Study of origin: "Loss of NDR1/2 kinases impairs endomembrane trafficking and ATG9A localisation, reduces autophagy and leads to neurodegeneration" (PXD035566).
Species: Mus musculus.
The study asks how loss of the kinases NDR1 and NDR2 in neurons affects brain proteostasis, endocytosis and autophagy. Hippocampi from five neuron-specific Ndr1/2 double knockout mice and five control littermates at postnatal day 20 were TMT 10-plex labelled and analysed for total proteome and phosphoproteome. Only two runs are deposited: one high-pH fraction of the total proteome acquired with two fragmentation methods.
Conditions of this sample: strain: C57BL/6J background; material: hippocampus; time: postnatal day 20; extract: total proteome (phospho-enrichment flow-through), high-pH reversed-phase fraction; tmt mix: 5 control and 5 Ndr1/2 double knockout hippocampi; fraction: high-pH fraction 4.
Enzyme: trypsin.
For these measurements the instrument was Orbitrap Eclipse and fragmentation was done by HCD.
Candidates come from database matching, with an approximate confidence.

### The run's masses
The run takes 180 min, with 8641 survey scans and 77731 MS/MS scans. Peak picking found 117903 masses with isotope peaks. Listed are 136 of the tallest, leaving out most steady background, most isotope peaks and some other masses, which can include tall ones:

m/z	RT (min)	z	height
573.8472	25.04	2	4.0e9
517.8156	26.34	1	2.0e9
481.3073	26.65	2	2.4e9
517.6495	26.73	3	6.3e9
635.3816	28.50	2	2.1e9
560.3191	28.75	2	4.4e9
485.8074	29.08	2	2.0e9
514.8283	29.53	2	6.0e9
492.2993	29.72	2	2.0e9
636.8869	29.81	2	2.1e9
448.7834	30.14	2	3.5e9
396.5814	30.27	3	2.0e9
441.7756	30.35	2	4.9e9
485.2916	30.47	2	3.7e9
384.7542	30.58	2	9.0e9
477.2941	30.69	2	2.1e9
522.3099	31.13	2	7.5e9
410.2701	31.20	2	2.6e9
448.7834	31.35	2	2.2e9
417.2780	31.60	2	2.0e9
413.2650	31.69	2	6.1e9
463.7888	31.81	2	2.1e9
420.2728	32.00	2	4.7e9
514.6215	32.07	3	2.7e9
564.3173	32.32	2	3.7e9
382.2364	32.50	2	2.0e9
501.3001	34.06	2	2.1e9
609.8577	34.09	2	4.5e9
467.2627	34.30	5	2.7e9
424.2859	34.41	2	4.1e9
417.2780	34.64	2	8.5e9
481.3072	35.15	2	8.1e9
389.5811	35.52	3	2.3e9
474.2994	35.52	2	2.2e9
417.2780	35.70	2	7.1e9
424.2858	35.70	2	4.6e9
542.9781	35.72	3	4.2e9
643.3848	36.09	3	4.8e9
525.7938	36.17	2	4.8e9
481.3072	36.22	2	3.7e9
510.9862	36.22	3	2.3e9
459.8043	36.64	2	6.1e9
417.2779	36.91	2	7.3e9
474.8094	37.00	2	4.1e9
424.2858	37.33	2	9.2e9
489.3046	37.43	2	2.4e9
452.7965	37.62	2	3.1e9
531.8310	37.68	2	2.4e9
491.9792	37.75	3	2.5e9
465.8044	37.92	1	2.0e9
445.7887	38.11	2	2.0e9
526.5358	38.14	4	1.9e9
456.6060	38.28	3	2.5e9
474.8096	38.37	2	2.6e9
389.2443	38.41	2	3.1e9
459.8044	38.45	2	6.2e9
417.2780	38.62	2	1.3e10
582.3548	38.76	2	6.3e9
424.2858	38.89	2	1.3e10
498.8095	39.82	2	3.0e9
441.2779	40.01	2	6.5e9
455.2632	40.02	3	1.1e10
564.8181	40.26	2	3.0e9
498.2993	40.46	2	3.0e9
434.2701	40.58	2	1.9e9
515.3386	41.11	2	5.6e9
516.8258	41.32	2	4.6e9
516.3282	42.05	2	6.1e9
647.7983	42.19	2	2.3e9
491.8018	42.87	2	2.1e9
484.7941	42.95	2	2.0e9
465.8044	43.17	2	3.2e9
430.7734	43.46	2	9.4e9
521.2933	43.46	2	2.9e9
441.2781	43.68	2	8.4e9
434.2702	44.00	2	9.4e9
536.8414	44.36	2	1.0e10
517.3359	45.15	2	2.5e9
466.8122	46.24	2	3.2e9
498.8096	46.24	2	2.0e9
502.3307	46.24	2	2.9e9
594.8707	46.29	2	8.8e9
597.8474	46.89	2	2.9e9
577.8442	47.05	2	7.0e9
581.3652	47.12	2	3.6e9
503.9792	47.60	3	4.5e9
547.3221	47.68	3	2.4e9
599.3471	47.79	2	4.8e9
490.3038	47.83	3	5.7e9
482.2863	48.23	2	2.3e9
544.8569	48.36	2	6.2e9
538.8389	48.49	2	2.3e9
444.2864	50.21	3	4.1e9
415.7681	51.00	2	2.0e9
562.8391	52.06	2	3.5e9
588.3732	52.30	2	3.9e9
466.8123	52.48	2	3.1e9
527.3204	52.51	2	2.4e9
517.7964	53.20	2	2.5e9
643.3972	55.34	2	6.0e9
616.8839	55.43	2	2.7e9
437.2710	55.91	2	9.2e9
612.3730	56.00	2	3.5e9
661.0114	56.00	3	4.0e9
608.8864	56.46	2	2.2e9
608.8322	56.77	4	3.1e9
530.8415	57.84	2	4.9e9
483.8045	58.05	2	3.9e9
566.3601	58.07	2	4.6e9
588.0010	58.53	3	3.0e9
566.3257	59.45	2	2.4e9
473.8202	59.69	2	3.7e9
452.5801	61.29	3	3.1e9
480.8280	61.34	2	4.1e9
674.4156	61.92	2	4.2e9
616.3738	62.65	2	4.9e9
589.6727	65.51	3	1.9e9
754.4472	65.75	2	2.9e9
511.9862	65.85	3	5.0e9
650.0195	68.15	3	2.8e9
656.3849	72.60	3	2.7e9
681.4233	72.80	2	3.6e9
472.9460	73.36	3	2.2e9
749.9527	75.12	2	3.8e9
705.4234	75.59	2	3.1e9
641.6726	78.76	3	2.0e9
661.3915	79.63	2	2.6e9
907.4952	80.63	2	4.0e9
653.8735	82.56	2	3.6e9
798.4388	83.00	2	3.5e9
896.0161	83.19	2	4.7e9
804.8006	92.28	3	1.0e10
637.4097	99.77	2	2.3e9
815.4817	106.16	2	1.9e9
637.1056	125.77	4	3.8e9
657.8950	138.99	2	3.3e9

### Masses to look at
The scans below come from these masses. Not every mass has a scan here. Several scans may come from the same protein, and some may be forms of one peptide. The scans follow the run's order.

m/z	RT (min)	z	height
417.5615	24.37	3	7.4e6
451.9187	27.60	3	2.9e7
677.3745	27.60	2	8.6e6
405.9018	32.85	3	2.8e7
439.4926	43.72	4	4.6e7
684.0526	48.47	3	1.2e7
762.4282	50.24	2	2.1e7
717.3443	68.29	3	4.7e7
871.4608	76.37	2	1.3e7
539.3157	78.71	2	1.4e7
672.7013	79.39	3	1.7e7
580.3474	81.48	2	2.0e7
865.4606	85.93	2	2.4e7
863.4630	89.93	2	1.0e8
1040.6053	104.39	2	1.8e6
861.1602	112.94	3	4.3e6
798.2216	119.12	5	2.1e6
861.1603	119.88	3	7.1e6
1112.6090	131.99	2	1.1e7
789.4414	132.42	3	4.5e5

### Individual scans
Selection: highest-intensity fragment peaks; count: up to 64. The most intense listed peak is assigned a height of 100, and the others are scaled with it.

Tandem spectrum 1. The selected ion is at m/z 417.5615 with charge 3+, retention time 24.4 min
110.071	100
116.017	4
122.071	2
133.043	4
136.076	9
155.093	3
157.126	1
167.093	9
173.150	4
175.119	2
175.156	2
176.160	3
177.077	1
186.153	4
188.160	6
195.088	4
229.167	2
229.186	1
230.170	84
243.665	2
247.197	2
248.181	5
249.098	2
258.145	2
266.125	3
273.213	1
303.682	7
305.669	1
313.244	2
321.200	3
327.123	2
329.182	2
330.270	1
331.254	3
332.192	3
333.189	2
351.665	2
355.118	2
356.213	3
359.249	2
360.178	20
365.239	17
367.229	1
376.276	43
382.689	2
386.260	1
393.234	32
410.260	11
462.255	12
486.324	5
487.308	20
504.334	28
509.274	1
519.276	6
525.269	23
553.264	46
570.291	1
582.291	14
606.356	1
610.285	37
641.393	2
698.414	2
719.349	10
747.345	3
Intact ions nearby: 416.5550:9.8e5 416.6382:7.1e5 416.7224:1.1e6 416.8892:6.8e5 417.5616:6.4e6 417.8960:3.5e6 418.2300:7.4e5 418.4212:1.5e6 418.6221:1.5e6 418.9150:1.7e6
Match: [TMT6plex]-LSGPGGSGSFR
Certainty: likely
From: Alpha-internexin (Ina, P46660), if the peptide is right
Fragment matches:
110.071	100	none
116.017	4	none
122.071	2	none
133.043	4	none
136.076	9	none
155.093	3	none
157.126	1	none
167.093	9	none
173.150	4	none
175.119	2	y(1)+
175.156	2	none
176.160	3	none
177.077	1	none
186.153	4	none
188.160	6	none
195.088	4	none
229.167	2	none
229.186	1	none
230.170	84	cleaved tag
243.665	2	none
247.197	2	none
248.181	5	none
249.098	2	none
258.145	2	none
266.125	3	none
273.213	1	none
303.682	7	none
305.669	1	none
313.244	2	none
321.200	3	none
327.123	2	none
329.182	2	none
330.270	1	none
331.254	3	none
332.192	3	none
333.189	2	none
351.665	2	none
355.118	2	none
356.213	3	none
359.249	2	none
360.178	20	none
365.239	17	none
367.229	1	none
376.276	43	none
382.689	2	y(8)++
386.260	1	none
393.234	32	none
410.260	11	none
462.255	12	none
486.324	5	none
487.308	20	b(3)+
504.334	28	none
509.274	1	none
519.276	6	none
525.269	23	none
553.264	46	y(5)+
570.291	1	none
582.291	14	none
606.356	1	none
610.285	37	y(6)+
641.393	2	b(5)+
698.414	2	b(6)+
719.349	10	none
747.345	3	y(8)-NH3+

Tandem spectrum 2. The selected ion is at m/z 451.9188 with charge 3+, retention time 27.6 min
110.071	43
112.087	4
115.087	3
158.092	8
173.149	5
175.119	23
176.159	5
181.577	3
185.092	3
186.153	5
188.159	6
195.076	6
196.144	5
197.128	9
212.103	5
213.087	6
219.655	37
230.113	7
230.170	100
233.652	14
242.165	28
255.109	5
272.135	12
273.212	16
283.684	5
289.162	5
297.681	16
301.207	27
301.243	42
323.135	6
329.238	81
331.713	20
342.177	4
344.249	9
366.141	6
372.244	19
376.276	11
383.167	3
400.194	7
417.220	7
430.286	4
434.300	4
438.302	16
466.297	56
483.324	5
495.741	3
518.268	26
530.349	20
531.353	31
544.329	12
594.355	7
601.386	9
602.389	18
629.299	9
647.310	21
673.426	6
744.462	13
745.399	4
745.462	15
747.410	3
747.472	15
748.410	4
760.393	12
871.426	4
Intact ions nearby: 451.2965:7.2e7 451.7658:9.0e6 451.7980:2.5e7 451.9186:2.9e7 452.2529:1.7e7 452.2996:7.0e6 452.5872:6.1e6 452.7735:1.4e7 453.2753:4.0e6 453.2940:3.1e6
Match: [TMT6plex]-VHQLETQNR
Certainty: near certain
From: Alpha-internexin (Ina, P46660)
Fragment matches:
110.071	43	imm(H)
112.087	4	imm(R-NH3)
115.087	3	none
158.092	8	y(1)-NH3+
173.149	5	none
175.119	23	y(1)+
176.159	5	none
181.577	3	none
185.092	3	none
186.153	5	none
188.159	6	none
195.076	6	none
196.144	5	none
197.128	9	none
212.103	5	internal-TQ-H2O
213.087	6	none
219.655	37	none
230.113	7	internal-TQ
230.170	100	cleaved tag
233.652	14	b(2)++
242.165	28	none
255.109	5	none
272.135	12	y(2)-NH3+
273.212	16	none
283.684	5	none
289.162	5	y(2)+
297.681	16	b(3)++
301.207	27	none
301.243	42	a(1)+
323.135	6	none
329.238	81	b(1)+
331.713	20	none
342.177	4	none
344.249	9	none
366.141	6	none
372.244	19	none
376.276	11	none
383.167	3	none
400.194	7	y(3)-NH3+
417.220	7	y(3)+
430.286	4	none
434.300	4	none
438.302	16	a(2)+
466.297	56	b(2)+
483.324	5	none
495.741	3	none
518.268	26	y(4)+
530.349	20	none
531.353	31	none
544.329	12	none
594.355	7	b(3)+
601.386	9	none
602.389	18	none
629.299	9	y(5)-H2O+
647.310	21	y(5)+
673.426	6	none
744.462	13	none
745.399	4	none
745.462	15	none
747.410	3	none
747.472	15	none
748.410	4	none
760.393	12	y(6)+
871.426	4	y(7)-NH3+

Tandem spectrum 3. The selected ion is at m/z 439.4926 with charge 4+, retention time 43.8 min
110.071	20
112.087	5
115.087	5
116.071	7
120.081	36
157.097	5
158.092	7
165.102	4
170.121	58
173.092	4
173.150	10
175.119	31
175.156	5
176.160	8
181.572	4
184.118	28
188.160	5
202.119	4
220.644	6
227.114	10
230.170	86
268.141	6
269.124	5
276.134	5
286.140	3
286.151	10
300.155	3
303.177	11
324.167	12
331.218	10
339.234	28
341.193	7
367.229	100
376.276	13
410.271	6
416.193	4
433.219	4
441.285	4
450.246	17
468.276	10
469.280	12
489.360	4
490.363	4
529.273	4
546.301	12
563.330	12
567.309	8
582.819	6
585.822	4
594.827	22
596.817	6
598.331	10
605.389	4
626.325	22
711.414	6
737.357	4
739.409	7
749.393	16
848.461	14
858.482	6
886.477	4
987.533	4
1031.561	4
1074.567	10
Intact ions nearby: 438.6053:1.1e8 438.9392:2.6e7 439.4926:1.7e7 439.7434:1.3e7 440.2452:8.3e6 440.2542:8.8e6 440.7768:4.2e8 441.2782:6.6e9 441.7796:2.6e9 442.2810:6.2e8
Match: [TMT6plex]-HAEPSRVGELFQR
Certainty: near certain
From: Alpha-internexin (Ina, P46660)
Fragment matches:
110.071	20	imm(H)
112.087	5	imm(R-NH3)
115.087	5	none
116.071	7	none
120.081	36	imm(F)
157.097	5	internal-VG
158.092	7	y(1)-NH3+
165.102	4	none
170.121	58	none
173.092	4	none
173.150	10	none
175.119	31	y(1)+
175.156	5	none
176.160	8	none
181.572	4	none
184.118	28	b(1)++
188.160	5	none
202.119	4	none
220.644	6	none
227.114	10	none
230.170	86	cleaved tag
268.141	6	none
269.124	5	none
276.134	5	internal-FQ
286.140	3	internal-VGE
286.151	10	y(2)-NH3+
300.155	3	internal-GEL
303.177	11	y(2)+
324.167	12	none
331.218	10	none
339.234	28	a(1)+
341.193	7	internal-PSR
367.229	100	b(1)+
376.276	13	none
410.271	6	a(2)+
416.193	4	none
433.219	4	y(3)-NH3+
441.285	4	none
450.246	17	y(3)+
468.276	10	none
469.280	12	none
489.360	4	none
490.363	4	none
529.273	4	none
546.301	12	y(9)++
563.330	12	y(4)+
567.309	8	b(3)+
582.819	6	none
585.822	4	y(10)-H2O++
594.827	22	y(10)++
596.817	6	b(9)++
598.331	10	none
605.389	4	none
626.325	22	internal-PSRVGE
711.414	6	none
737.357	4	none
739.409	7	none
749.393	16	y(6)+
848.461	14	y(7)+
858.482	6	none
886.477	4	none
987.533	4	y(8)-NH3+
1031.561	4	none
1074.567	10	y(9)-NH3+

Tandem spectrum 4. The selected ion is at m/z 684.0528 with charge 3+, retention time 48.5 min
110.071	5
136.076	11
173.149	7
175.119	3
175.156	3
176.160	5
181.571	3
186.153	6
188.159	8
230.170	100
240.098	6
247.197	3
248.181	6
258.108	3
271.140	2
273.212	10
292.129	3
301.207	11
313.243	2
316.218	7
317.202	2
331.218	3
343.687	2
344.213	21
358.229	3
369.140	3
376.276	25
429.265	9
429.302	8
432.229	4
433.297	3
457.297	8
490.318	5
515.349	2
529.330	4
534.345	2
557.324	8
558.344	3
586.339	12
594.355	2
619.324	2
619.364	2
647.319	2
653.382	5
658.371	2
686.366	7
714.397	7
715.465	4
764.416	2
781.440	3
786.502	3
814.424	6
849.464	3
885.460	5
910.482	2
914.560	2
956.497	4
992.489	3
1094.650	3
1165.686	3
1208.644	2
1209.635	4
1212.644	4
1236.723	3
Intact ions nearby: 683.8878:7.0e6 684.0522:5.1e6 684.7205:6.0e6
Match: [TMT6plex]-AQQEQAAYQASLRK[TMT6plex]
Certainty: near certain
From: Transforming acidic coiled-coil-containing protein 2 (Tacc2, Q9JJG0)
Fragment matches:
110.071	5	none
136.076	11	imm(Y)
173.149	7	none
175.119	3	none
175.156	3	none
176.160	5	none
181.571	3	none
186.153	6	none
188.159	8	none
230.170	100	cleaved tag
240.098	6	none
247.197	3	none
248.181	6	none
258.108	3	none
271.140	2	internal-QAA
273.212	10	a(1)+
292.129	3	none
301.207	11	b(1)+
313.243	2	none
316.218	7	none
317.202	2	none
331.218	3	none
343.687	2	none
344.213	21	none
358.229	3	none
369.140	3	none
376.276	25	y(1)+
429.265	9	b(2)+
429.302	8	none
432.229	4	none
433.297	3	none
457.297	8	none
490.318	5	none
515.349	2	y(2)-NH3+
529.330	4	a(3)+
534.345	2	none
557.324	8	b(3)+
558.344	3	none
586.339	12	none
594.355	2	none
619.324	2	none
619.364	2	none
647.319	2	none
653.382	5	none
658.371	2	a(4)+
686.366	7	b(4)+
714.397	7	none
715.465	4	y(4)-NH3+
764.416	2	none
781.440	3	none
786.502	3	y(5)-NH3+
814.424	6	b(5)+
849.464	3	none
885.460	5	b(6)+
910.482	2	none
914.560	2	y(6)-NH3+
956.497	4	b(7)+
992.489	3	none
1094.650	3	y(7)+
1165.686	3	y(8)+
1208.644	2	none
1209.635	4	none
1212.644	4	none
1236.723	3	y(9)+
Probable co-eluting peptide: [TMT6plex]-NLEQYNK[TMT6plex] (2+, m/z 683.89): 457.297 [b(2)+]; 490.318 [y(2)+]; 586.339 [b(3)+]; 653.382 [y(3)+]; 714.397 [b(4)+]; 781.440 [y(4)+]; 910.482 [y(5)+]

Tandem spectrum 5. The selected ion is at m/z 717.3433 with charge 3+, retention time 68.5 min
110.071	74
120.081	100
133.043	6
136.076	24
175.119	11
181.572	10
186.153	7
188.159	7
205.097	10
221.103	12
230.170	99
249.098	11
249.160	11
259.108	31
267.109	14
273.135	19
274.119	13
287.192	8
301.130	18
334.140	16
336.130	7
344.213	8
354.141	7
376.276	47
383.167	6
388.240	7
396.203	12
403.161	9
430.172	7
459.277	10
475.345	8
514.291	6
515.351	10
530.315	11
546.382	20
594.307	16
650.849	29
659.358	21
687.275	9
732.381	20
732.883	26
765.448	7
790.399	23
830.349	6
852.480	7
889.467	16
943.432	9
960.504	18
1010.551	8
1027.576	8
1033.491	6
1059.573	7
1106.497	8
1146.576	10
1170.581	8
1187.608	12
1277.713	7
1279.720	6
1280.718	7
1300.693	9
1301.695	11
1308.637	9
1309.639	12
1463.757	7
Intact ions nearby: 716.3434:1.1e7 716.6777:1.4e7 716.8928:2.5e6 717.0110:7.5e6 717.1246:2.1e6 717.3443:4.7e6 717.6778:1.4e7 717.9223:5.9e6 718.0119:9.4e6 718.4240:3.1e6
Match: [Acetyl]-SFGSEHYLC[Carbamidomethyl]SASSYRK[TMT6plex]
Certainty: very likely
From: Alpha-internexin (Ina, P46660)
Fragment matches:
110.071	74	imm(H)
120.081	100	imm(F)
133.043	6	imm(C(cam))
136.076	24	imm(Y)
175.119	11	none
181.572	10	none
186.153	7	none
188.159	7	none
205.097	10	internal-FG
221.103	12	none
230.170	99	cleaved tag
249.098	11	internal-EH-H2O
249.160	11	none
259.108	31	b(2)-H2O+
267.109	14	internal-EH
273.135	19	internal-HY-CO
274.119	13	none
287.192	8	none
301.130	18	internal-HY
334.140	16	b(3)+
336.130	7	internal-SEH-H2O
344.213	8	none
354.141	7	internal-SEH
376.276	47	y(1)+
383.167	6	none
388.240	7	none
396.203	12	none
403.161	9	b(4)-H2O+
430.172	7	internal-EHY
459.277	10	none
475.345	8	none
514.291	6	y(7)++
515.351	10	y(2)-NH3+
530.315	11	none
546.382	20	none
594.307	16	y(8)++
650.849	29	y(9)++
659.358	21	none
687.275	9	b(6)+
732.381	20	y(10)++
732.883	26	y(10)++ 13C
765.448	7	y(4)-NH3+
790.399	23	none
830.349	6	none
852.480	7	y(5)-NH3+
889.467	16	none
943.432	9	none
960.504	18	none
1010.551	8	y(7)-NH3+
1027.576	8	y(7)+
1033.491	6	none
1059.573	7	none
1106.497	8	none
1146.576	10	none
1170.581	8	y(8)-NH3+
1187.608	12	y(8)+
1277.713	7	none
1279.720	6	none
1280.718	7	none
1300.693	9	y(9)+
1301.695	11	y(9)+ 13C
1308.637	9	none
1309.639	12	none
1463.757	7	y(10)+

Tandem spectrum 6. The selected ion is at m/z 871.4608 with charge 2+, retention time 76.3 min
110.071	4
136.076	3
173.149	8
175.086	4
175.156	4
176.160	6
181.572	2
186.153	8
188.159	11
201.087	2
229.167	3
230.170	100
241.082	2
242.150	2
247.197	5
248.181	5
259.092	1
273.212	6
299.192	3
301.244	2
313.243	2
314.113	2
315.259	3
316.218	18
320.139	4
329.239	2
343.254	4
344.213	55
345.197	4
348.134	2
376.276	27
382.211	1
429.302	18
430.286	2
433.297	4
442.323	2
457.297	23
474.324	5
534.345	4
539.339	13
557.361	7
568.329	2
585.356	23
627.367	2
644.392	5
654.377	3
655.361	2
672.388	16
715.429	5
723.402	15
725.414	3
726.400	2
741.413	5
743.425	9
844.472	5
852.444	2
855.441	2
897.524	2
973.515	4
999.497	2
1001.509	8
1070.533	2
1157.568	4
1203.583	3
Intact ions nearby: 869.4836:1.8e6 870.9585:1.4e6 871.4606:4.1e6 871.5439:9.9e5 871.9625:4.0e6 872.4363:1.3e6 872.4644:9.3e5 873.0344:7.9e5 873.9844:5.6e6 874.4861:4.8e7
Match: [TMT6plex]-NLQSAEEW[Oxidation]YK[TMT6plex]
Certainty: very likely
From: Alpha-internexin (Ina, P46660)
Fragment matches:
110.071	4	none
136.076	3	imm(Y)
173.149	8	none
175.086	4	none
175.156	4	none
176.160	6	none
181.572	2	none
186.153	8	none
188.159	11	none
201.087	2	internal-AE
229.167	3	none
230.170	100	cleaved tag
241.082	2	internal-EE-H2O
242.150	2	internal-LQ
247.197	5	none
248.181	5	none
259.092	1	internal-EE
273.212	6	none
299.192	3	none
301.244	2	none
313.243	2	none
314.113	2	none
315.259	3	none
316.218	18	a(1)+
320.139	4	none
329.239	2	none
343.254	4	none
344.213	55	b(1)+
345.197	4	none
348.134	2	none
376.276	27	y(1)+
382.211	1	none
429.302	18	a(2)+
430.286	2	none
433.297	4	none
442.323	2	none
457.297	23	b(2)+
474.324	5	none
534.345	4	none
539.339	13	y(2)+
557.361	7	a(3)+
568.329	2	b(3)-NH3+
585.356	23	b(3)+
627.367	2	none
644.392	5	a(4)+
654.377	3	b(4)-H2O+
655.361	2	b(4)-NH3+
672.388	16	b(4)+
715.429	5	a(5)+
723.402	15	y(3)-H2O+
725.414	3	b(5)-H2O+
726.400	2	b(5)-NH3+
741.413	5	y(3)+
743.425	9	b(5)+
844.472	5	none
852.444	2	y(4)-H2O+
855.441	2	b(6)-NH3+
897.524	2	none
973.515	4	a(7)+
999.497	2	y(5)+
1001.509	8	b(7)+
1070.533	2	y(6)+
1157.568	4	y(7)+
1203.583	3	b(8)+

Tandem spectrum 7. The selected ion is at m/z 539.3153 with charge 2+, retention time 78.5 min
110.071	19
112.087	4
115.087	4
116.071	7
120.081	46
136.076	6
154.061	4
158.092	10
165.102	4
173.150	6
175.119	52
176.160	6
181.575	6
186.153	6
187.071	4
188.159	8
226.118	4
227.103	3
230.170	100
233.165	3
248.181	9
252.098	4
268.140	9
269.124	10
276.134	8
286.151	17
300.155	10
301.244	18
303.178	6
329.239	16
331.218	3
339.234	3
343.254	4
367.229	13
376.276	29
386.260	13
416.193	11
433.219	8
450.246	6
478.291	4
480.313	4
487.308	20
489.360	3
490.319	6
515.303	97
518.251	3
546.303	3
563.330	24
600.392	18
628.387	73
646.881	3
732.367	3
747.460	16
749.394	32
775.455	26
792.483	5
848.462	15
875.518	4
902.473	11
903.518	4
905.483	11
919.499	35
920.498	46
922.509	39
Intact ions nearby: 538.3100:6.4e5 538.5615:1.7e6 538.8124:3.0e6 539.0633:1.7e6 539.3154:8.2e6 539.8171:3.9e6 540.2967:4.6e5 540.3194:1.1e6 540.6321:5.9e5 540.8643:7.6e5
Against scan 3, this peptide measures about 677.33 Da lighter. Shared peaks include that scan's y(1)+, y(2)+, y(3)+, y(4)+ and y(6)+.
Match: [TMT6plex]-VGELFQR
Certainty: near certain
From: Alpha-internexin (Ina, P46660)
Fragment matches:
110.071	19	none
112.087	4	imm(R-NH3)
115.087	4	none
116.071	7	none
120.081	46	imm(F)
136.076	6	none
154.061	4	none
158.092	10	y(1)-NH3+
165.102	4	none
173.150	6	none
175.119	52	y(1)+
176.160	6	none
181.575	6	none
186.153	6	none
187.071	4	internal-GE
188.159	8	none
226.118	4	none
227.103	3	none
230.170	100	cleaved tag
233.165	3	none
248.181	9	none
252.098	4	none
268.140	9	none
269.124	10	none
276.134	8	internal-FQ
286.151	17	y(2)-NH3+
300.155	10	internal-GEL
301.244	18	a(1)+
303.178	6	y(2)+
329.239	16	b(1)+
331.218	3	none
339.234	3	none
343.254	4	none
367.229	13	none
376.276	29	none
386.260	13	b(2)+
416.193	11	none
433.219	8	y(3)-NH3+
450.246	6	y(3)+
478.291	4	none
480.313	4	none
487.308	20	a(3)+
489.360	3	none
490.319	6	none
515.303	97	b(3)+
518.251	3	none
546.303	3	y(4)-NH3+
563.330	24	y(4)+
600.392	18	a(4)+
628.387	73	b(4)+
646.881	3	none
732.367	3	y(6)-NH3+
747.460	16	a(5)+
749.394	32	y(6)+
775.455	26	b(5)+
792.483	5	none
848.462	15	none
875.518	4	a(6)+
902.473	11	none
903.518	4	b(6)+
905.483	11	none
919.499	35	none
920.498	46	none
922.509	39	none

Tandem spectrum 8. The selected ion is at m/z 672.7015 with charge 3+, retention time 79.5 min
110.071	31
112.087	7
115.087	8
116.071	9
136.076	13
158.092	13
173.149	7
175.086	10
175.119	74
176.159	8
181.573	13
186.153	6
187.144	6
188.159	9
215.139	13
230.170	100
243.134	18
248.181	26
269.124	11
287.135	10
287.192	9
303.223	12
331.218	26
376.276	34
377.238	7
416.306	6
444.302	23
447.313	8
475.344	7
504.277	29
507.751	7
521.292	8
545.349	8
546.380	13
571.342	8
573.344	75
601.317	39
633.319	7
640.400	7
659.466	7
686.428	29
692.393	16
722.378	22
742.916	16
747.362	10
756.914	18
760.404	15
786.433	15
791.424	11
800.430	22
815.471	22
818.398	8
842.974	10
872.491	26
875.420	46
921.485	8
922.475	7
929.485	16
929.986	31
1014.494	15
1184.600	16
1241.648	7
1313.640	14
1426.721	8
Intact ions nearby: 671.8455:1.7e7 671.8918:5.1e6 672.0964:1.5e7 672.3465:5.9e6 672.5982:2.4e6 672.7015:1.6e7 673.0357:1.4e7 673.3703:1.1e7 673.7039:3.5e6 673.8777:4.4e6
Match: [TMT6plex]-TIEIEGLRGANESLER
Certainty: near certain
From: Alpha-internexin (Ina, P46660)
Fragment matches:
110.071	31	none
112.087	7	imm(R-NH3)
115.087	8	none
116.071	9	none
136.076	13	none
158.092	13	y(1)-NH3+
173.149	7	none
175.086	10	none
175.119	74	y(1)+
176.159	8	none
181.573	13	none
186.153	6	none
187.144	6	none
188.159	9	none
215.139	13	internal-IE-CO
230.170	100	cleaved tag
243.134	18	internal-IE
248.181	26	none
269.124	11	none
287.135	10	y(2)-NH3+
287.192	9	none
303.223	12	a(1)+
331.218	26	b(1)+
376.276	34	none
377.238	7	none
416.306	6	a(2)+
444.302	23	b(2)+
447.313	8	none
475.344	7	none
504.277	29	y(4)+
507.751	7	y(9)-NH3++
521.292	8	none
545.349	8	a(3)+
546.380	13	none
571.342	8	b(8)++
573.344	75	b(3)+
601.317	39	y(11)++
633.319	7	y(5)+
640.400	7	none
659.466	7	none
686.428	29	b(4)+
692.393	16	b(11)++
722.378	22	y(13)++
742.916	16	none
747.362	10	y(6)+
756.914	18	b(12)++
760.404	15	none
786.433	15	none
791.424	11	b(13)-H2O++
800.430	22	b(13)++
815.471	22	b(5)+
818.398	8	y(7)+
842.974	10	none
872.491	26	b(6)+
875.420	46	y(8)+
921.485	8	b(15)++
922.475	7	none
929.485	16	none
929.986	31	none
1014.494	15	y(9)-NH3+
1184.600	16	y(11)-NH3+
1241.648	7	none
1313.640	14	y(12)-NH3+
1426.721	8	y(13)-NH3+

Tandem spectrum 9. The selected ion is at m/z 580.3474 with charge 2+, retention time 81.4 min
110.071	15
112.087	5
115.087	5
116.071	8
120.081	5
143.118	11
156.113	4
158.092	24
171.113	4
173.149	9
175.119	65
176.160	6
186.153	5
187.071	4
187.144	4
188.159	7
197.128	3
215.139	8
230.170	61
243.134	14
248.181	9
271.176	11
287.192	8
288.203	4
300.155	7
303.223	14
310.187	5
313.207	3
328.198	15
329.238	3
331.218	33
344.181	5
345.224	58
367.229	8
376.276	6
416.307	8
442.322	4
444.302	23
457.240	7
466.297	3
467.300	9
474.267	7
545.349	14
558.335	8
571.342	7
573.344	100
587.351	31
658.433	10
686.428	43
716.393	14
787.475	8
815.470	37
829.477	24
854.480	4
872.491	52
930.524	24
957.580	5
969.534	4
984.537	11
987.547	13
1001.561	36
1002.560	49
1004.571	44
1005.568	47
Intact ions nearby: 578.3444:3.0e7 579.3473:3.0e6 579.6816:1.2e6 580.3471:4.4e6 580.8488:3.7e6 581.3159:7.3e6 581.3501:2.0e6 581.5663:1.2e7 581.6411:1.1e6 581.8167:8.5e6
Against scan 8, this peptide measures about 856.40 Da lighter. The peaks in common include scan 8's b(1)+, b(2)+, b(3)+, b(4)+, b(5)+, b(6)+ and y(1)+.
Match: [TMT6plex]-TIEIEGLR
Certainty: near certain
From: Alpha-internexin (Ina, P46660)
Fragment matches:
110.071	15	none
112.087	5	imm(R-NH3)
115.087	5	none
116.071	8	none
120.081	5	none
143.118	11	internal-GL-CO
156.113	4	none
158.092	24	y(1)-NH3+
171.113	4	internal-GL
173.149	9	none
175.119	65	y(1)+
176.160	6	none
186.153	5	none
187.071	4	internal-EG
187.144	4	none
188.159	7	none
197.128	3	none
215.139	8	internal-IE-CO
230.170	61	cleaved tag
243.134	14	internal-IE
248.181	9	none
271.176	11	y(2)-NH3+
287.192	8	none
288.203	4	y(2)+
300.155	7	internal-IEG
303.223	14	a(1)+
310.187	5	none
313.207	3	none
328.198	15	y(3)-NH3+
329.238	3	none
331.218	33	b(1)+
344.181	5	none
345.224	58	y(3)+
367.229	8	none
376.276	6	none
416.307	8	a(2)+
442.322	4	none
444.302	23	b(2)+
457.240	7	y(4)-NH3+
466.297	3	none
467.300	9	none
474.267	7	y(4)+
545.349	14	a(3)+
558.335	8	none
571.342	7	p-H2O++
573.344	100	b(3)+
587.351	31	y(5)+
658.433	10	a(4)+
686.428	43	b(4)+
716.393	14	y(6)+
787.475	8	a(5)+
815.470	37	b(5)+
829.477	24	y(7)+
854.480	4	b(6)-H2O+
872.491	52	b(6)+
930.524	24	none
957.580	5	none
969.534	4	none
984.537	11	none
987.547	13	none
1001.561	36	none
1002.560	49	none
1004.571	44	none
1005.568	47	none

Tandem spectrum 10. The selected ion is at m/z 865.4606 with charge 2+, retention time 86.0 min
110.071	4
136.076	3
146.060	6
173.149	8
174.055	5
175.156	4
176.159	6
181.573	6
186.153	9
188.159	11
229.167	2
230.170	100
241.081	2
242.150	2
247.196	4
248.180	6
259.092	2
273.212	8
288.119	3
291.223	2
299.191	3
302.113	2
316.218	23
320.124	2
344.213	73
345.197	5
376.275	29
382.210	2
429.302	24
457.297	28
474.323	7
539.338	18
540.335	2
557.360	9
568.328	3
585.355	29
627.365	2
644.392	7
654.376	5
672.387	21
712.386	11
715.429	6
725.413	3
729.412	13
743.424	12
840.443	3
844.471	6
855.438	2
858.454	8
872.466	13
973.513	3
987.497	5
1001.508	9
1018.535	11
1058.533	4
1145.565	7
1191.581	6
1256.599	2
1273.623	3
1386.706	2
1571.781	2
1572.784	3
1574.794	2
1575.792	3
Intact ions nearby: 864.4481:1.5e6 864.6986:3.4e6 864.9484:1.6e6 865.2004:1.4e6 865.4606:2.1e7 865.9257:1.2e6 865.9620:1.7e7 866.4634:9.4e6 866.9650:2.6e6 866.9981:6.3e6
Relative to scan 6, this peptide measures about 12.00 Da lighter. The peaks in common include scan 6's b(1)+, b(2)+, b(3)+, b(4)+, b(5)+, b(7)+, y(1)+ and y(2)+. Moved by the same mass: scan 6's b(8)+ to 1191.581, y(3)+ to 729.412, y(5)+ to 987.497, y(6)+ to 1058.533, y(7)+ to 1145.565.
Match: [TMT6plex]-NLQSAEEW[Trp->Kynurenin]YK[TMT6plex]
Certainty: very likely
From: Alpha-internexin (Ina, P46660)
Fragment matches:
110.071	4	none
136.076	3	imm(Y)
146.060	6	none
173.149	8	none
174.055	5	none
175.156	4	none
176.159	6	none
181.573	6	none
186.153	9	none
188.159	11	none
229.167	2	none
230.170	100	cleaved tag
241.081	2	internal-EE-H2O
242.150	2	internal-LQ
247.196	4	none
248.180	6	none
259.092	2	internal-EE
273.212	8	none
288.119	3	internal-SAE
291.223	2	none
299.191	3	none
302.113	2	internal-EW[Trp->Kynurenin]-H2O
316.218	23	a(1)+
320.124	2	internal-EW[Trp->Kynurenin]
344.213	73	b(1)+
345.197	5	none
376.275	29	y(1)+
382.210	2	none
429.302	24	a(2)+
457.297	28	b(2)+
474.323	7	none
539.338	18	y(2)+
540.335	2	none
557.360	9	a(3)+
568.328	3	b(3)-NH3+
585.355	29	b(3)+
627.365	2	none
644.392	7	a(4)+
654.376	5	b(4)-H2O+
672.387	21	b(4)+
712.386	11	y(3)-NH3+
715.429	6	a(5)+
725.413	3	b(5)-H2O+
729.412	13	y(3)+
743.424	12	b(5)+
840.443	3	y(4)-H2O+
844.471	6	a(6)+
855.438	2	b(6)-NH3+
858.454	8	y(4)+
872.466	13	b(6)+
973.513	3	a(7)+
987.497	5	y(5)+
1001.508	9	b(7)+
1018.535	11	none
1058.533	4	y(6)+
1145.565	7	y(7)+
1191.581	6	b(8)+
1256.599	2	y(8)-NH3+
1273.623	3	y(8)+
1386.706	2	y(9)+
1571.781	2	none
1572.784	3	none
1574.794	2	none
1575.792	3	none

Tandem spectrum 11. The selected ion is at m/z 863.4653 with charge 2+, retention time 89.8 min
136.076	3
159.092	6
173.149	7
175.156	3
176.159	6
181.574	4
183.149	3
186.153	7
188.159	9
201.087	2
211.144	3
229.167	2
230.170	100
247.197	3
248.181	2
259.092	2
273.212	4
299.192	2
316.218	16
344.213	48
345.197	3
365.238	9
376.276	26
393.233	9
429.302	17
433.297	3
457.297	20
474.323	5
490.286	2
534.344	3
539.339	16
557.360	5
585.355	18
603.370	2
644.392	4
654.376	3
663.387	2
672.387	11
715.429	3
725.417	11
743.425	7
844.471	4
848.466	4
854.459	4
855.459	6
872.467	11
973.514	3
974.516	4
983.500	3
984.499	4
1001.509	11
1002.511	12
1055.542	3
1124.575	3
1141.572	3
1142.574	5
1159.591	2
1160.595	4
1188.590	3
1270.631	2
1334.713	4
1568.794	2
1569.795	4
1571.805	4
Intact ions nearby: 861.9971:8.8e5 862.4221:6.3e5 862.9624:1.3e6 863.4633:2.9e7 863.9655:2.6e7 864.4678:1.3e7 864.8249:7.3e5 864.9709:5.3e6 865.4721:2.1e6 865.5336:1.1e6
Against scan 10, this peptide measures about 3.99 Da lighter. Recurring here: scan 10's b(2)+, b(3)+, b(4)+, b(5)+, b(6)+, b(7)+, y(1)+ and y(2)+. Shifted by that mass: scan 10's y(3)+ to 725.417, y(4)+ to 854.459, y(5)+ to 983.500, y(7)+ to 1141.572.
Match: [TMT6plex]-NLQSAEEWYK[TMT6plex]
Certainty: near certain
From: Alpha-internexin (Ina, P46660)
Fragment matches:
136.076	3	imm(Y)
159.092	6	imm(W)
173.149	7	none
175.156	3	none
176.159	6	none
181.574	4	none
183.149	3	none
186.153	7	none
188.159	9	none
201.087	2	internal-AE
211.144	3	none
229.167	2	none
230.170	100	cleaved tag
247.197	3	none
248.181	2	none
259.092	2	internal-EE
273.212	4	none
299.192	2	none
316.218	16	a(1)+
344.213	48	b(1)+
345.197	3	none
365.238	9	none
376.276	26	y(1)+
393.233	9	none
429.302	17	a(2)+
433.297	3	none
457.297	20	b(2)+
474.323	5	none
490.286	2	none
534.344	3	none
539.339	16	y(2)+
557.360	5	a(3)+
585.355	18	b(3)+
603.370	2	none
644.392	4	a(4)+
654.376	3	b(4)-H2O+
663.387	2	none
672.387	11	b(4)+
715.429	3	a(5)+
725.417	11	y(3)+
743.425	7	b(5)+
844.471	4	a(6)+
848.466	4	none
854.459	4	y(4)+
855.459	6	none
872.467	11	b(6)+
973.514	3	a(7)+
974.516	4	a(7)+ 13C
983.500	3	y(5)+
984.499	4	none
1001.509	11	b(7)+
1002.511	12	b(7)+ 13C
1055.542	3	none
1124.575	3	none
1141.572	3	y(7)+
1142.574	5	none
1159.591	2	none
1160.595	4	none
1188.590	3	none
1270.631	2	none
1334.713	4	none
1568.794	2	none
1569.795	4	none
1571.805	4	none
Probable co-eluting peptide: [TMT6plex]-YPLFEGQETGK[TMT6plex] (2+, m/z 863.97): 433.297 [y(2)+]; 490.286 [b(2)+]; 534.344 [y(3)+]; 603.370 [b(3)+]; 663.387 [y(4)+]; 848.466 [y(6)+]; 1124.575 [y(8)+]; 1334.713 [y(10)+]

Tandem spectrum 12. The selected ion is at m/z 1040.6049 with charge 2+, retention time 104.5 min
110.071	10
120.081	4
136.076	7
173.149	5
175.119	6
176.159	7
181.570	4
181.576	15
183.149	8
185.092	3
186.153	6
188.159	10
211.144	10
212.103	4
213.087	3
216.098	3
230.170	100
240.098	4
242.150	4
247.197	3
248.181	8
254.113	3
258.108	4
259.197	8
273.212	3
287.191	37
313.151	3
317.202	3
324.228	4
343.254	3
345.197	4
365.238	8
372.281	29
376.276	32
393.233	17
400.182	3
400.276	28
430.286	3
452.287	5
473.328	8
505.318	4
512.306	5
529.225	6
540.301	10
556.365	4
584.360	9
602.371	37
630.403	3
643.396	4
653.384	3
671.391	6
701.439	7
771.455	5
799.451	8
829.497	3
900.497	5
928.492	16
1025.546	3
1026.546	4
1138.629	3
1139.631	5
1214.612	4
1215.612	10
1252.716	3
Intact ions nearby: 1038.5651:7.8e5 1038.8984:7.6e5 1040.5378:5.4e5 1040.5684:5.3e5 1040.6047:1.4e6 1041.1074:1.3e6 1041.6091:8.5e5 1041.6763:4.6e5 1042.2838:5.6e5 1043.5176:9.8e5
Match: [TMT6plex]-GLPSSQEPLLQVPEK[TMT6plex]
Certainty: near certain
From: Transforming acidic coiled-coil-containing protein 2 (Tacc2, Q9JJG0)
Fragment matches:
110.071	10	none
120.081	4	none
136.076	7	none
173.149	5	none
175.119	6	none
176.159	7	none
181.570	4	none
181.576	15	none
183.149	8	none
185.092	3	none
186.153	6	none
188.159	10	none
211.144	10	none
212.103	4	none
213.087	3	none
216.098	3	none
230.170	100	cleaved tag
240.098	4	none
242.150	4	none
247.197	3	none
248.181	8	none
254.113	3	none
258.108	4	none
259.197	8	a(1)+
273.212	3	none
287.191	37	b(1)+
313.151	3	none
317.202	3	none
324.228	4	internal-PLL
343.254	3	none
345.197	4	none
365.238	8	none
372.281	29	a(2)+
376.276	32	y(1)+
393.233	17	none
400.182	3	internal-PSSQ
400.276	28	b(2)+
430.286	3	none
452.287	5	internal-PLLQ
473.328	8	none
505.318	4	y(2)+
512.306	5	none
529.225	6	internal-PSSQE
540.301	10	none
556.365	4	a(4)+
584.360	9	b(4)+
602.371	37	y(3)+
630.403	3	none
643.396	4	a(5)+
653.384	3	b(5)-H2O+
671.391	6	b(5)+
701.439	7	y(4)+
771.455	5	a(6)+
799.451	8	b(6)+
829.497	3	y(5)+
900.497	5	a(7)+
928.492	16	b(7)+
1025.546	3	b(8)+
1026.546	4	b(8)+ 13C
1138.629	3	b(9)+
1139.631	5	none
1214.612	4	none
1215.612	10	none
1252.716	3	none

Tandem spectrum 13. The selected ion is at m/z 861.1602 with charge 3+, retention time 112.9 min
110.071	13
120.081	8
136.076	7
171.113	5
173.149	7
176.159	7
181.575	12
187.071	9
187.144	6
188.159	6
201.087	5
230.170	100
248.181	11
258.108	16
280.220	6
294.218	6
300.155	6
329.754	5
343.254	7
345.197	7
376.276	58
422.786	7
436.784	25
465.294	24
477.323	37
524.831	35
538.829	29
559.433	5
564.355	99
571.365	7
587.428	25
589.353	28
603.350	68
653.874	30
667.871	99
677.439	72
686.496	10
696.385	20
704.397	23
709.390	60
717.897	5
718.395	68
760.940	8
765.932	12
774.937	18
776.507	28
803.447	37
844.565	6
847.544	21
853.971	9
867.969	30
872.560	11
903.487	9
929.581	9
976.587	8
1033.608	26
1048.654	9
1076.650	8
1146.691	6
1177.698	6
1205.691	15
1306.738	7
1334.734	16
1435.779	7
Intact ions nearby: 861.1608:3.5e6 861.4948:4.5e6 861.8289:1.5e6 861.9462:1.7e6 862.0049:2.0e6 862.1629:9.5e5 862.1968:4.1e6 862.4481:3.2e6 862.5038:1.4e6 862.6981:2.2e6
Match: [TMT6plex]-K[TMT6plex]VGEGFEETLGEAVISTK[TMT6plex]
Certainty: likely
Runners-up: [TMT6plex]-K[TMT6plex]VGEGFEETLGEAVLSTK[TMT6plex] (long shot)
From: Alpha-internexin (Ina, P46660)
Fragment matches (first sequence):
110.071	13	none
120.081	8	imm(F)
136.076	7	none
171.113	5	internal-LG
173.149	7	none
176.159	7	none
181.575	12	none
187.071	9	internal-GE
187.144	6	none
188.159	6	none
201.087	5	internal-EA
230.170	100	cleaved tag
248.181	11	none
258.108	16	internal-GEA
280.220	6	none
294.218	6	b(1)++
300.155	6	internal-LGE
329.754	5	none
343.254	7	none
345.197	7	none
376.276	58	y(1)+
422.786	7	none
436.784	25	b(4)++
465.294	24	b(5)++
477.323	37	y(2)+
524.831	35	none
538.829	29	b(6)++
559.433	5	a(1)+
564.355	99	y(3)+
571.365	7	none
587.428	25	b(1)+
589.353	28	none
603.350	68	b(7)++
653.874	30	none
667.871	99	b(8)++
677.439	72	y(4)+
686.496	10	b(2)+
696.385	20	none
704.397	23	none
709.390	60	b(9)-H2O++
717.897	5	none
718.395	68	b(9)++
760.940	8	none
765.932	12	b(10)-H2O++
774.937	18	b(10)++
776.507	28	y(5)+
803.447	37	b(11)++
844.565	6	a(4)+
847.544	21	y(6)+
853.971	9	none
867.969	30	b(12)++
872.560	11	b(4)+
903.487	9	b(13)++
929.581	9	b(5)+
976.587	8	y(7)+
1033.608	26	y(8)+
1048.654	9	a(6)+
1076.650	8	b(6)+
1146.691	6	y(9)+
1177.698	6	a(7)+
1205.691	15	b(7)+
1306.738	7	a(8)+
1334.734	16	b(8)+
1435.779	7	b(9)+

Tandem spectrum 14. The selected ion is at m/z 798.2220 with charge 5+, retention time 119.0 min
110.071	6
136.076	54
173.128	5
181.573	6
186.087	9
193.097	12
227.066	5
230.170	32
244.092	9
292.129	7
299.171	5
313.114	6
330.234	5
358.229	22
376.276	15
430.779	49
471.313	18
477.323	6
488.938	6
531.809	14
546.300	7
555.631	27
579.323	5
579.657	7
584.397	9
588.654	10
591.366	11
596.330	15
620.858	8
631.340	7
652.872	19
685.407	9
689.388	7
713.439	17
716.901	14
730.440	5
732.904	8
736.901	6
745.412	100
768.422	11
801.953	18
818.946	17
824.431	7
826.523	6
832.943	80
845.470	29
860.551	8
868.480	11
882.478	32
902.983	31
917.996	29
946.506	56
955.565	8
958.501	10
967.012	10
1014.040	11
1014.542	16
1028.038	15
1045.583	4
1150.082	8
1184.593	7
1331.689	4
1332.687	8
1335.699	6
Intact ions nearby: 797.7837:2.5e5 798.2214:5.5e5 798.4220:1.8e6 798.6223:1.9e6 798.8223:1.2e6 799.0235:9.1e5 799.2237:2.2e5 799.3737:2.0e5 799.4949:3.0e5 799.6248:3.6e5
Match: [TMT6plex]-QILELEERHSAEVAGYQDSIGQLESDLRNTK[TMT6plex]
Certainty: near certain
From: Alpha-internexin (Ina, P46660)
Fragment matches:
110.071	6	imm(H)
136.076	54	imm(Y)
173.128	5	none
181.573	6	none
186.087	9	internal-GQ
193.097	12	none
227.066	5	none
230.170	32	cleaved tag
244.092	9	internal-QD
292.129	7	internal-YQ
299.171	5	internal-IGQ
313.114	6	none
330.234	5	a(1)+
358.229	22	b(1)+
376.276	15	y(1)+
430.779	49	y(5)++
471.313	18	b(2)+
477.323	6	y(2)+
488.938	6	b(10)+++
531.809	14	y(7)++
546.300	7	none
555.631	27	b(12)+++
579.323	5	none
579.657	7	none
584.397	9	b(3)+
588.654	10	b(13)+++
591.366	11	y(3)+
596.330	15	y(8)++
620.858	8	b(8)++
631.340	7	b(15)+++
652.872	19	y(9)++
685.407	9	none
689.388	7	b(9)++
713.439	17	b(4)+
716.901	14	y(10)++
730.440	5	y(4)-NH3+
732.904	8	b(10)++
736.901	6	y(11)-NH3++
745.412	100	y(11)++
768.422	11	b(11)++
801.953	18	y(12)++
818.946	17	none
824.431	7	b(12)-NH3++
826.523	6	b(5)+
832.943	80	b(12)++
845.470	29	y(13)++
860.551	8	y(5)+
868.480	11	none
882.478	32	b(13)++
902.983	31	y(14)++
917.996	29	b(14)++
946.506	56	b(15)++
955.565	8	b(6)+
958.501	10	y(15)-NH3++
967.012	10	y(15)++
1014.040	11	none
1014.542	16	none
1028.038	15	b(16)++
1045.583	4	y(7)-NH3+
1150.082	8	none
1184.593	7	b(19)-NH3++
1331.689	4	none
1332.687	8	none
1335.699	6	none

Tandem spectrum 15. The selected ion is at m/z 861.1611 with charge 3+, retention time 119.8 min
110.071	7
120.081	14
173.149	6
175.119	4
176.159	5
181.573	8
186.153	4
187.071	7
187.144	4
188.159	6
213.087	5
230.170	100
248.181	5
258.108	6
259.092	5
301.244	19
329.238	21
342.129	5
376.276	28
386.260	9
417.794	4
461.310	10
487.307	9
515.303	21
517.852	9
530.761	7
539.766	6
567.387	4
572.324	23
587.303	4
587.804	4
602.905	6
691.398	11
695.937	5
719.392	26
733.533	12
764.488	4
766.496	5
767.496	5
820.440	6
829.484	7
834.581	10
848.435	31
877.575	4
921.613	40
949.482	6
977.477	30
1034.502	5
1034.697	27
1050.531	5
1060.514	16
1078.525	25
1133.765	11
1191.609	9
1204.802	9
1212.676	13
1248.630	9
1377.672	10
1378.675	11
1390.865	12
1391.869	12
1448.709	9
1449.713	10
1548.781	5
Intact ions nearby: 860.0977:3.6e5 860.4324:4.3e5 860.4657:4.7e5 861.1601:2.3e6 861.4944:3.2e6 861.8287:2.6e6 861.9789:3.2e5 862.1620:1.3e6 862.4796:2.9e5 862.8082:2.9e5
Match: [TMT6plex]-VGEGFEETLGEAVISTK[TMT6plex]K[TMT6plex]
Certainty: toss-up
Runners-up: [TMT6plex]-VGEGFEETLGEAVLSTK[TMT6plex]K[TMT6plex] (toss-up)
From: Alpha-internexin (Ina, P46660)
Fragment matches (first sequence):
110.071	7	none
120.081	14	imm(F)
173.149	6	none
175.119	4	none
176.159	5	none
181.573	8	none
186.153	4	none
187.071	7	internal-GE
187.144	4	none
188.159	6	none
213.087	5	none
230.170	100	cleaved tag
248.181	5	none
258.108	6	internal-GEA
259.092	5	internal-EE
301.244	19	a(1)+
329.238	21	b(1)+
342.129	5	none
376.276	28	y(1)+
386.260	9	b(2)+
417.794	4	y(3)++
461.310	10	y(4)++
487.307	9	a(3)+
515.303	21	b(3)+
517.852	9	y(5)++
530.761	7	none
539.766	6	none
567.387	4	y(6)++
572.324	23	b(4)+
587.303	4	none
587.804	4	none
602.905	6	y(7)++
691.398	11	a(5)+
695.937	5	y(9)++
719.392	26	b(5)+
733.533	12	y(2)+
764.488	4	none
766.496	5	none
767.496	5	none
820.440	6	a(6)+
829.484	7	none
834.581	10	y(3)+
848.435	31	b(6)+
877.575	4	none
921.613	40	y(4)+
949.482	6	a(7)+
977.477	30	b(7)+
1034.502	5	none
1034.697	27	y(5)+
1050.531	5	a(8)+
1060.514	16	b(8)-H2O+
1078.525	25	b(8)+
1133.765	11	y(6)+
1191.609	9	b(9)+
1204.802	9	y(7)+
1212.676	13	none
1248.630	9	b(10)+
1377.672	10	b(11)+
1378.675	11	b(11)+ 13C
1390.865	12	y(9)+
1391.869	12	y(9)+ 13C
1448.709	9	b(12)+
1449.713	10	b(12)+ 13C
1548.781	5	none

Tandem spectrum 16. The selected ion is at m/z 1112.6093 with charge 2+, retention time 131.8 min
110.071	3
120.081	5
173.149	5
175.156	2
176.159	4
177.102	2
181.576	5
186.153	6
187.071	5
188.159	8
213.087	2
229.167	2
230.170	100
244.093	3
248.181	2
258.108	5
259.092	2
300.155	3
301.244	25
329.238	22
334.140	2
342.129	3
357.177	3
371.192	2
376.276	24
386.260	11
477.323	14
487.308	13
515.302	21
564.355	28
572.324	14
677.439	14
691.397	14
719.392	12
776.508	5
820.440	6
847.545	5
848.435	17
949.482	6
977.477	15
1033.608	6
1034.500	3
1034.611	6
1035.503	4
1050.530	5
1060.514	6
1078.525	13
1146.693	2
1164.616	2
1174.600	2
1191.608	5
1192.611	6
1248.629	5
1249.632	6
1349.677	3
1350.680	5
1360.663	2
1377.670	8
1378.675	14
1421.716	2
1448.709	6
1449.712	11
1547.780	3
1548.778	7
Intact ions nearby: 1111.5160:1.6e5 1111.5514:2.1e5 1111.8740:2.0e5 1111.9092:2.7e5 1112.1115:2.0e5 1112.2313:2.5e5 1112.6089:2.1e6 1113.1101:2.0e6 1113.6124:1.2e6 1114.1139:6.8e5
Match: [TMT6plex]-VGEGFEETLGEAVISTK[TMT6plex]
Certainty: toss-up
Runners-up: [TMT6plex]-VGEGFEETLGEAVLSTK[TMT6plex] (toss-up)
From: Alpha-internexin (Ina, P46660)
Fragment matches (first sequence):
110.071	3	none
120.081	5	imm(F)
173.149	5	none
175.156	2	none
176.159	4	none
177.102	2	none
181.576	5	none
186.153	6	none
187.071	5	internal-GE
188.159	8	none
213.087	2	none
229.167	2	none
230.170	100	cleaved tag
244.093	3	internal-GEG
248.181	2	none
258.108	5	internal-GEA
259.092	2	internal-EE
300.155	3	internal-LGE
301.244	25	a(1)+
329.238	22	b(1)+
334.140	2	internal-EGF
342.129	3	none
357.177	3	internal-GEAV
371.192	2	internal-LGEA
376.276	24	y(1)+
386.260	11	b(2)+
477.323	14	y(2)+
487.308	13	a(3)+
515.302	21	b(3)+
564.355	28	y(3)+
572.324	14	b(4)+
677.439	14	y(4)+
691.397	14	a(5)+
719.392	12	b(5)+
776.508	5	y(5)+
820.440	6	a(6)+
847.545	5	y(6)+
848.435	17	b(6)+
949.482	6	a(7)+
977.477	15	b(7)+
1033.608	6	y(8)+
1034.500	3	none
1034.611	6	y(8)+ 13C
1035.503	4	none
1050.530	5	a(8)+
1060.514	6	b(8)-H2O+
1078.525	13	b(8)+
1146.693	2	y(9)+
1164.616	2	none
1174.600	2	none
1191.608	5	b(9)+
1192.611	6	b(9)+ 13C
1248.629	5	b(10)+
1249.632	6	b(10)+ 13C
1349.677	3	a(11)+
1350.680	5	none
1360.663	2	none
1377.670	8	b(11)+
1378.675	14	none
1421.716	2	none
1448.709	6	b(12)+
1449.712	11	none
1547.780	3	b(13)+
1548.778	7	none

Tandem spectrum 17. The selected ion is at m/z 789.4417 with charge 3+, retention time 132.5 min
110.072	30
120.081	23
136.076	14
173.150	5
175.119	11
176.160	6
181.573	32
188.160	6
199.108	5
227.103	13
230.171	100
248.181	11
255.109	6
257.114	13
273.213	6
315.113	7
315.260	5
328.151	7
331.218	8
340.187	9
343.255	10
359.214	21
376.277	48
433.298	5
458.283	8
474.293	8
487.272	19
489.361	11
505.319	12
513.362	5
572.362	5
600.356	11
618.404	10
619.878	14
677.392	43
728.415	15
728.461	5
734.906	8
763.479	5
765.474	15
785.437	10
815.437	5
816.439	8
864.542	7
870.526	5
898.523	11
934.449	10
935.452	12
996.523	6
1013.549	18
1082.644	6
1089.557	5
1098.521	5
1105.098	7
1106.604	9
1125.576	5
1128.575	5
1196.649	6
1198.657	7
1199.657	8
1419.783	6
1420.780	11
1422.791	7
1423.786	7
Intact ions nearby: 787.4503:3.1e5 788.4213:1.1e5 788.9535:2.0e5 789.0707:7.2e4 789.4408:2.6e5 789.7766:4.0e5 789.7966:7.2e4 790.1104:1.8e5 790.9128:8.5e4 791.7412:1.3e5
Match: [TMT6plex]-EQLQGLN[Deamidated]DRFAVFIEK[TMT6plex]
Certainty: near certain
From: Alpha-internexin (Ina, P46660)
Fragment matches:
110.072	30	none
120.081	23	imm(F)
136.076	14	none
173.150	5	none
175.119	11	none
176.160	6	none
181.573	32	none
188.160	6	none
199.108	5	none
227.103	13	none
230.171	100	cleaved tag
248.181	11	none
255.109	6	none
257.114	13	none
273.213	6	none
315.113	7	none
315.260	5	none
328.151	7	none
331.218	8	a(1)+
340.187	9	none
343.255	10	none
359.214	21	b(1)+
376.277	48	y(1)+
433.298	5	none
458.283	8	none
474.293	8	none
487.272	19	b(2)+
489.361	11	none
505.319	12	y(2)+
513.362	5	none
572.362	5	a(3)+
600.356	11	b(3)+
618.404	10	y(3)+
619.878	14	y(8)++
677.392	43	y(9)++
728.415	15	b(4)+
728.461	5	none
734.906	8	y(10)++
763.479	5	none
765.474	15	y(4)+
785.437	10	b(5)+
815.437	5	none
816.439	8	none
864.542	7	y(5)+
870.526	5	a(6)+
898.523	11	b(6)+
934.449	10	none
935.452	12	none
996.523	6	b(7)-NH3+
1013.549	18	b(7)+
1082.644	6	y(7)+
1089.557	5	none
1098.521	5	none
1105.098	7	none
1106.604	9	none
1125.576	5	none
1128.575	5	b(8)+
1196.649	6	none
1198.657	7	none
1199.657	8	none
1419.783	6	none
1420.780	11	none
1422.791	7	none
1423.786	7	none

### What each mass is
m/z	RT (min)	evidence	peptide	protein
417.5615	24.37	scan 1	[TMT6plex]-LSGPGGSGSFR (uncertain)	Ina, if the peptide is right
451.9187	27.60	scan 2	[TMT6plex]-VHQLETQNR	Ina
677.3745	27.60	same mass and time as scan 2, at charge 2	[TMT6plex]-VHQLETQNR	Ina
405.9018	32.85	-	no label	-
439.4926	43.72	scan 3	[TMT6plex]-HAEPSRVGELFQR	Ina
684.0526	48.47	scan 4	[TMT6plex]-AQQEQAAYQASLRK[TMT6plex]	Tacc2
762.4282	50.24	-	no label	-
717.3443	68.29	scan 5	[Acetyl]-SFGSEHYLC[Carbamidomethyl]SASSYRK[TMT6plex]	Ina
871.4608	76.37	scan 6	[TMT6plex]-NLQSAEEW[Oxidation]YK[TMT6plex]	Ina
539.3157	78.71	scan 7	[TMT6plex]-VGELFQR	Ina
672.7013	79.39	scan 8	[TMT6plex]-TIEIEGLRGANESLER	Ina
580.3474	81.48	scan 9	[TMT6plex]-TIEIEGLR	Ina
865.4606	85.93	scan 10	[TMT6plex]-NLQSAEEW[Trp->Kynurenin]YK[TMT6plex]	Ina
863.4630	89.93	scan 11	[TMT6plex]-NLQSAEEWYK[TMT6plex]	Ina
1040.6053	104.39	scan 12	[TMT6plex]-GLPSSQEPLLQVPEK[TMT6plex]	Tacc2
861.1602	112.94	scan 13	[TMT6plex]-K[TMT6plex]VGEGFEETLGEAVISTK[TMT6plex] (I or L uncertain)	Ina
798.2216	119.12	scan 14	[TMT6plex]-QILELEERHSAEVAGYQDSIGQLESDLRNTK[TMT6plex]	Ina
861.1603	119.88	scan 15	[TMT6plex]-VGEGFEETLGEAVISTK[TMT6plex]K[TMT6plex] (I or L uncertain)	Ina
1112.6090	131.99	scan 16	[TMT6plex]-VGEGFEETLGEAVISTK[TMT6plex] (I or L uncertain)	Ina
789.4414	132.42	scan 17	[TMT6plex]-EQLQGLN[Deamidated]DRFAVFIEK[TMT6plex]	Ina

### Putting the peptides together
- Scans 2, 3, 5, 6, 7, 8, 9, 10, 11, 13, 14, 15, 16 and 17: 12 peptides of Alpha-internexin (Ina, P46660). These scans cover residues 2-17, 96-120, 133-145, 279-288, 323-369 and 467-485 of its 501 residues. Scan 1 may belong here too.
- Scans 4 and 12: 2 peptides of Transforming acidic coiled-coil-containing protein 2 (Tacc2, Q9JJG0). These scans cover residues 800-814 and 1100-1113 of its 1149 residues.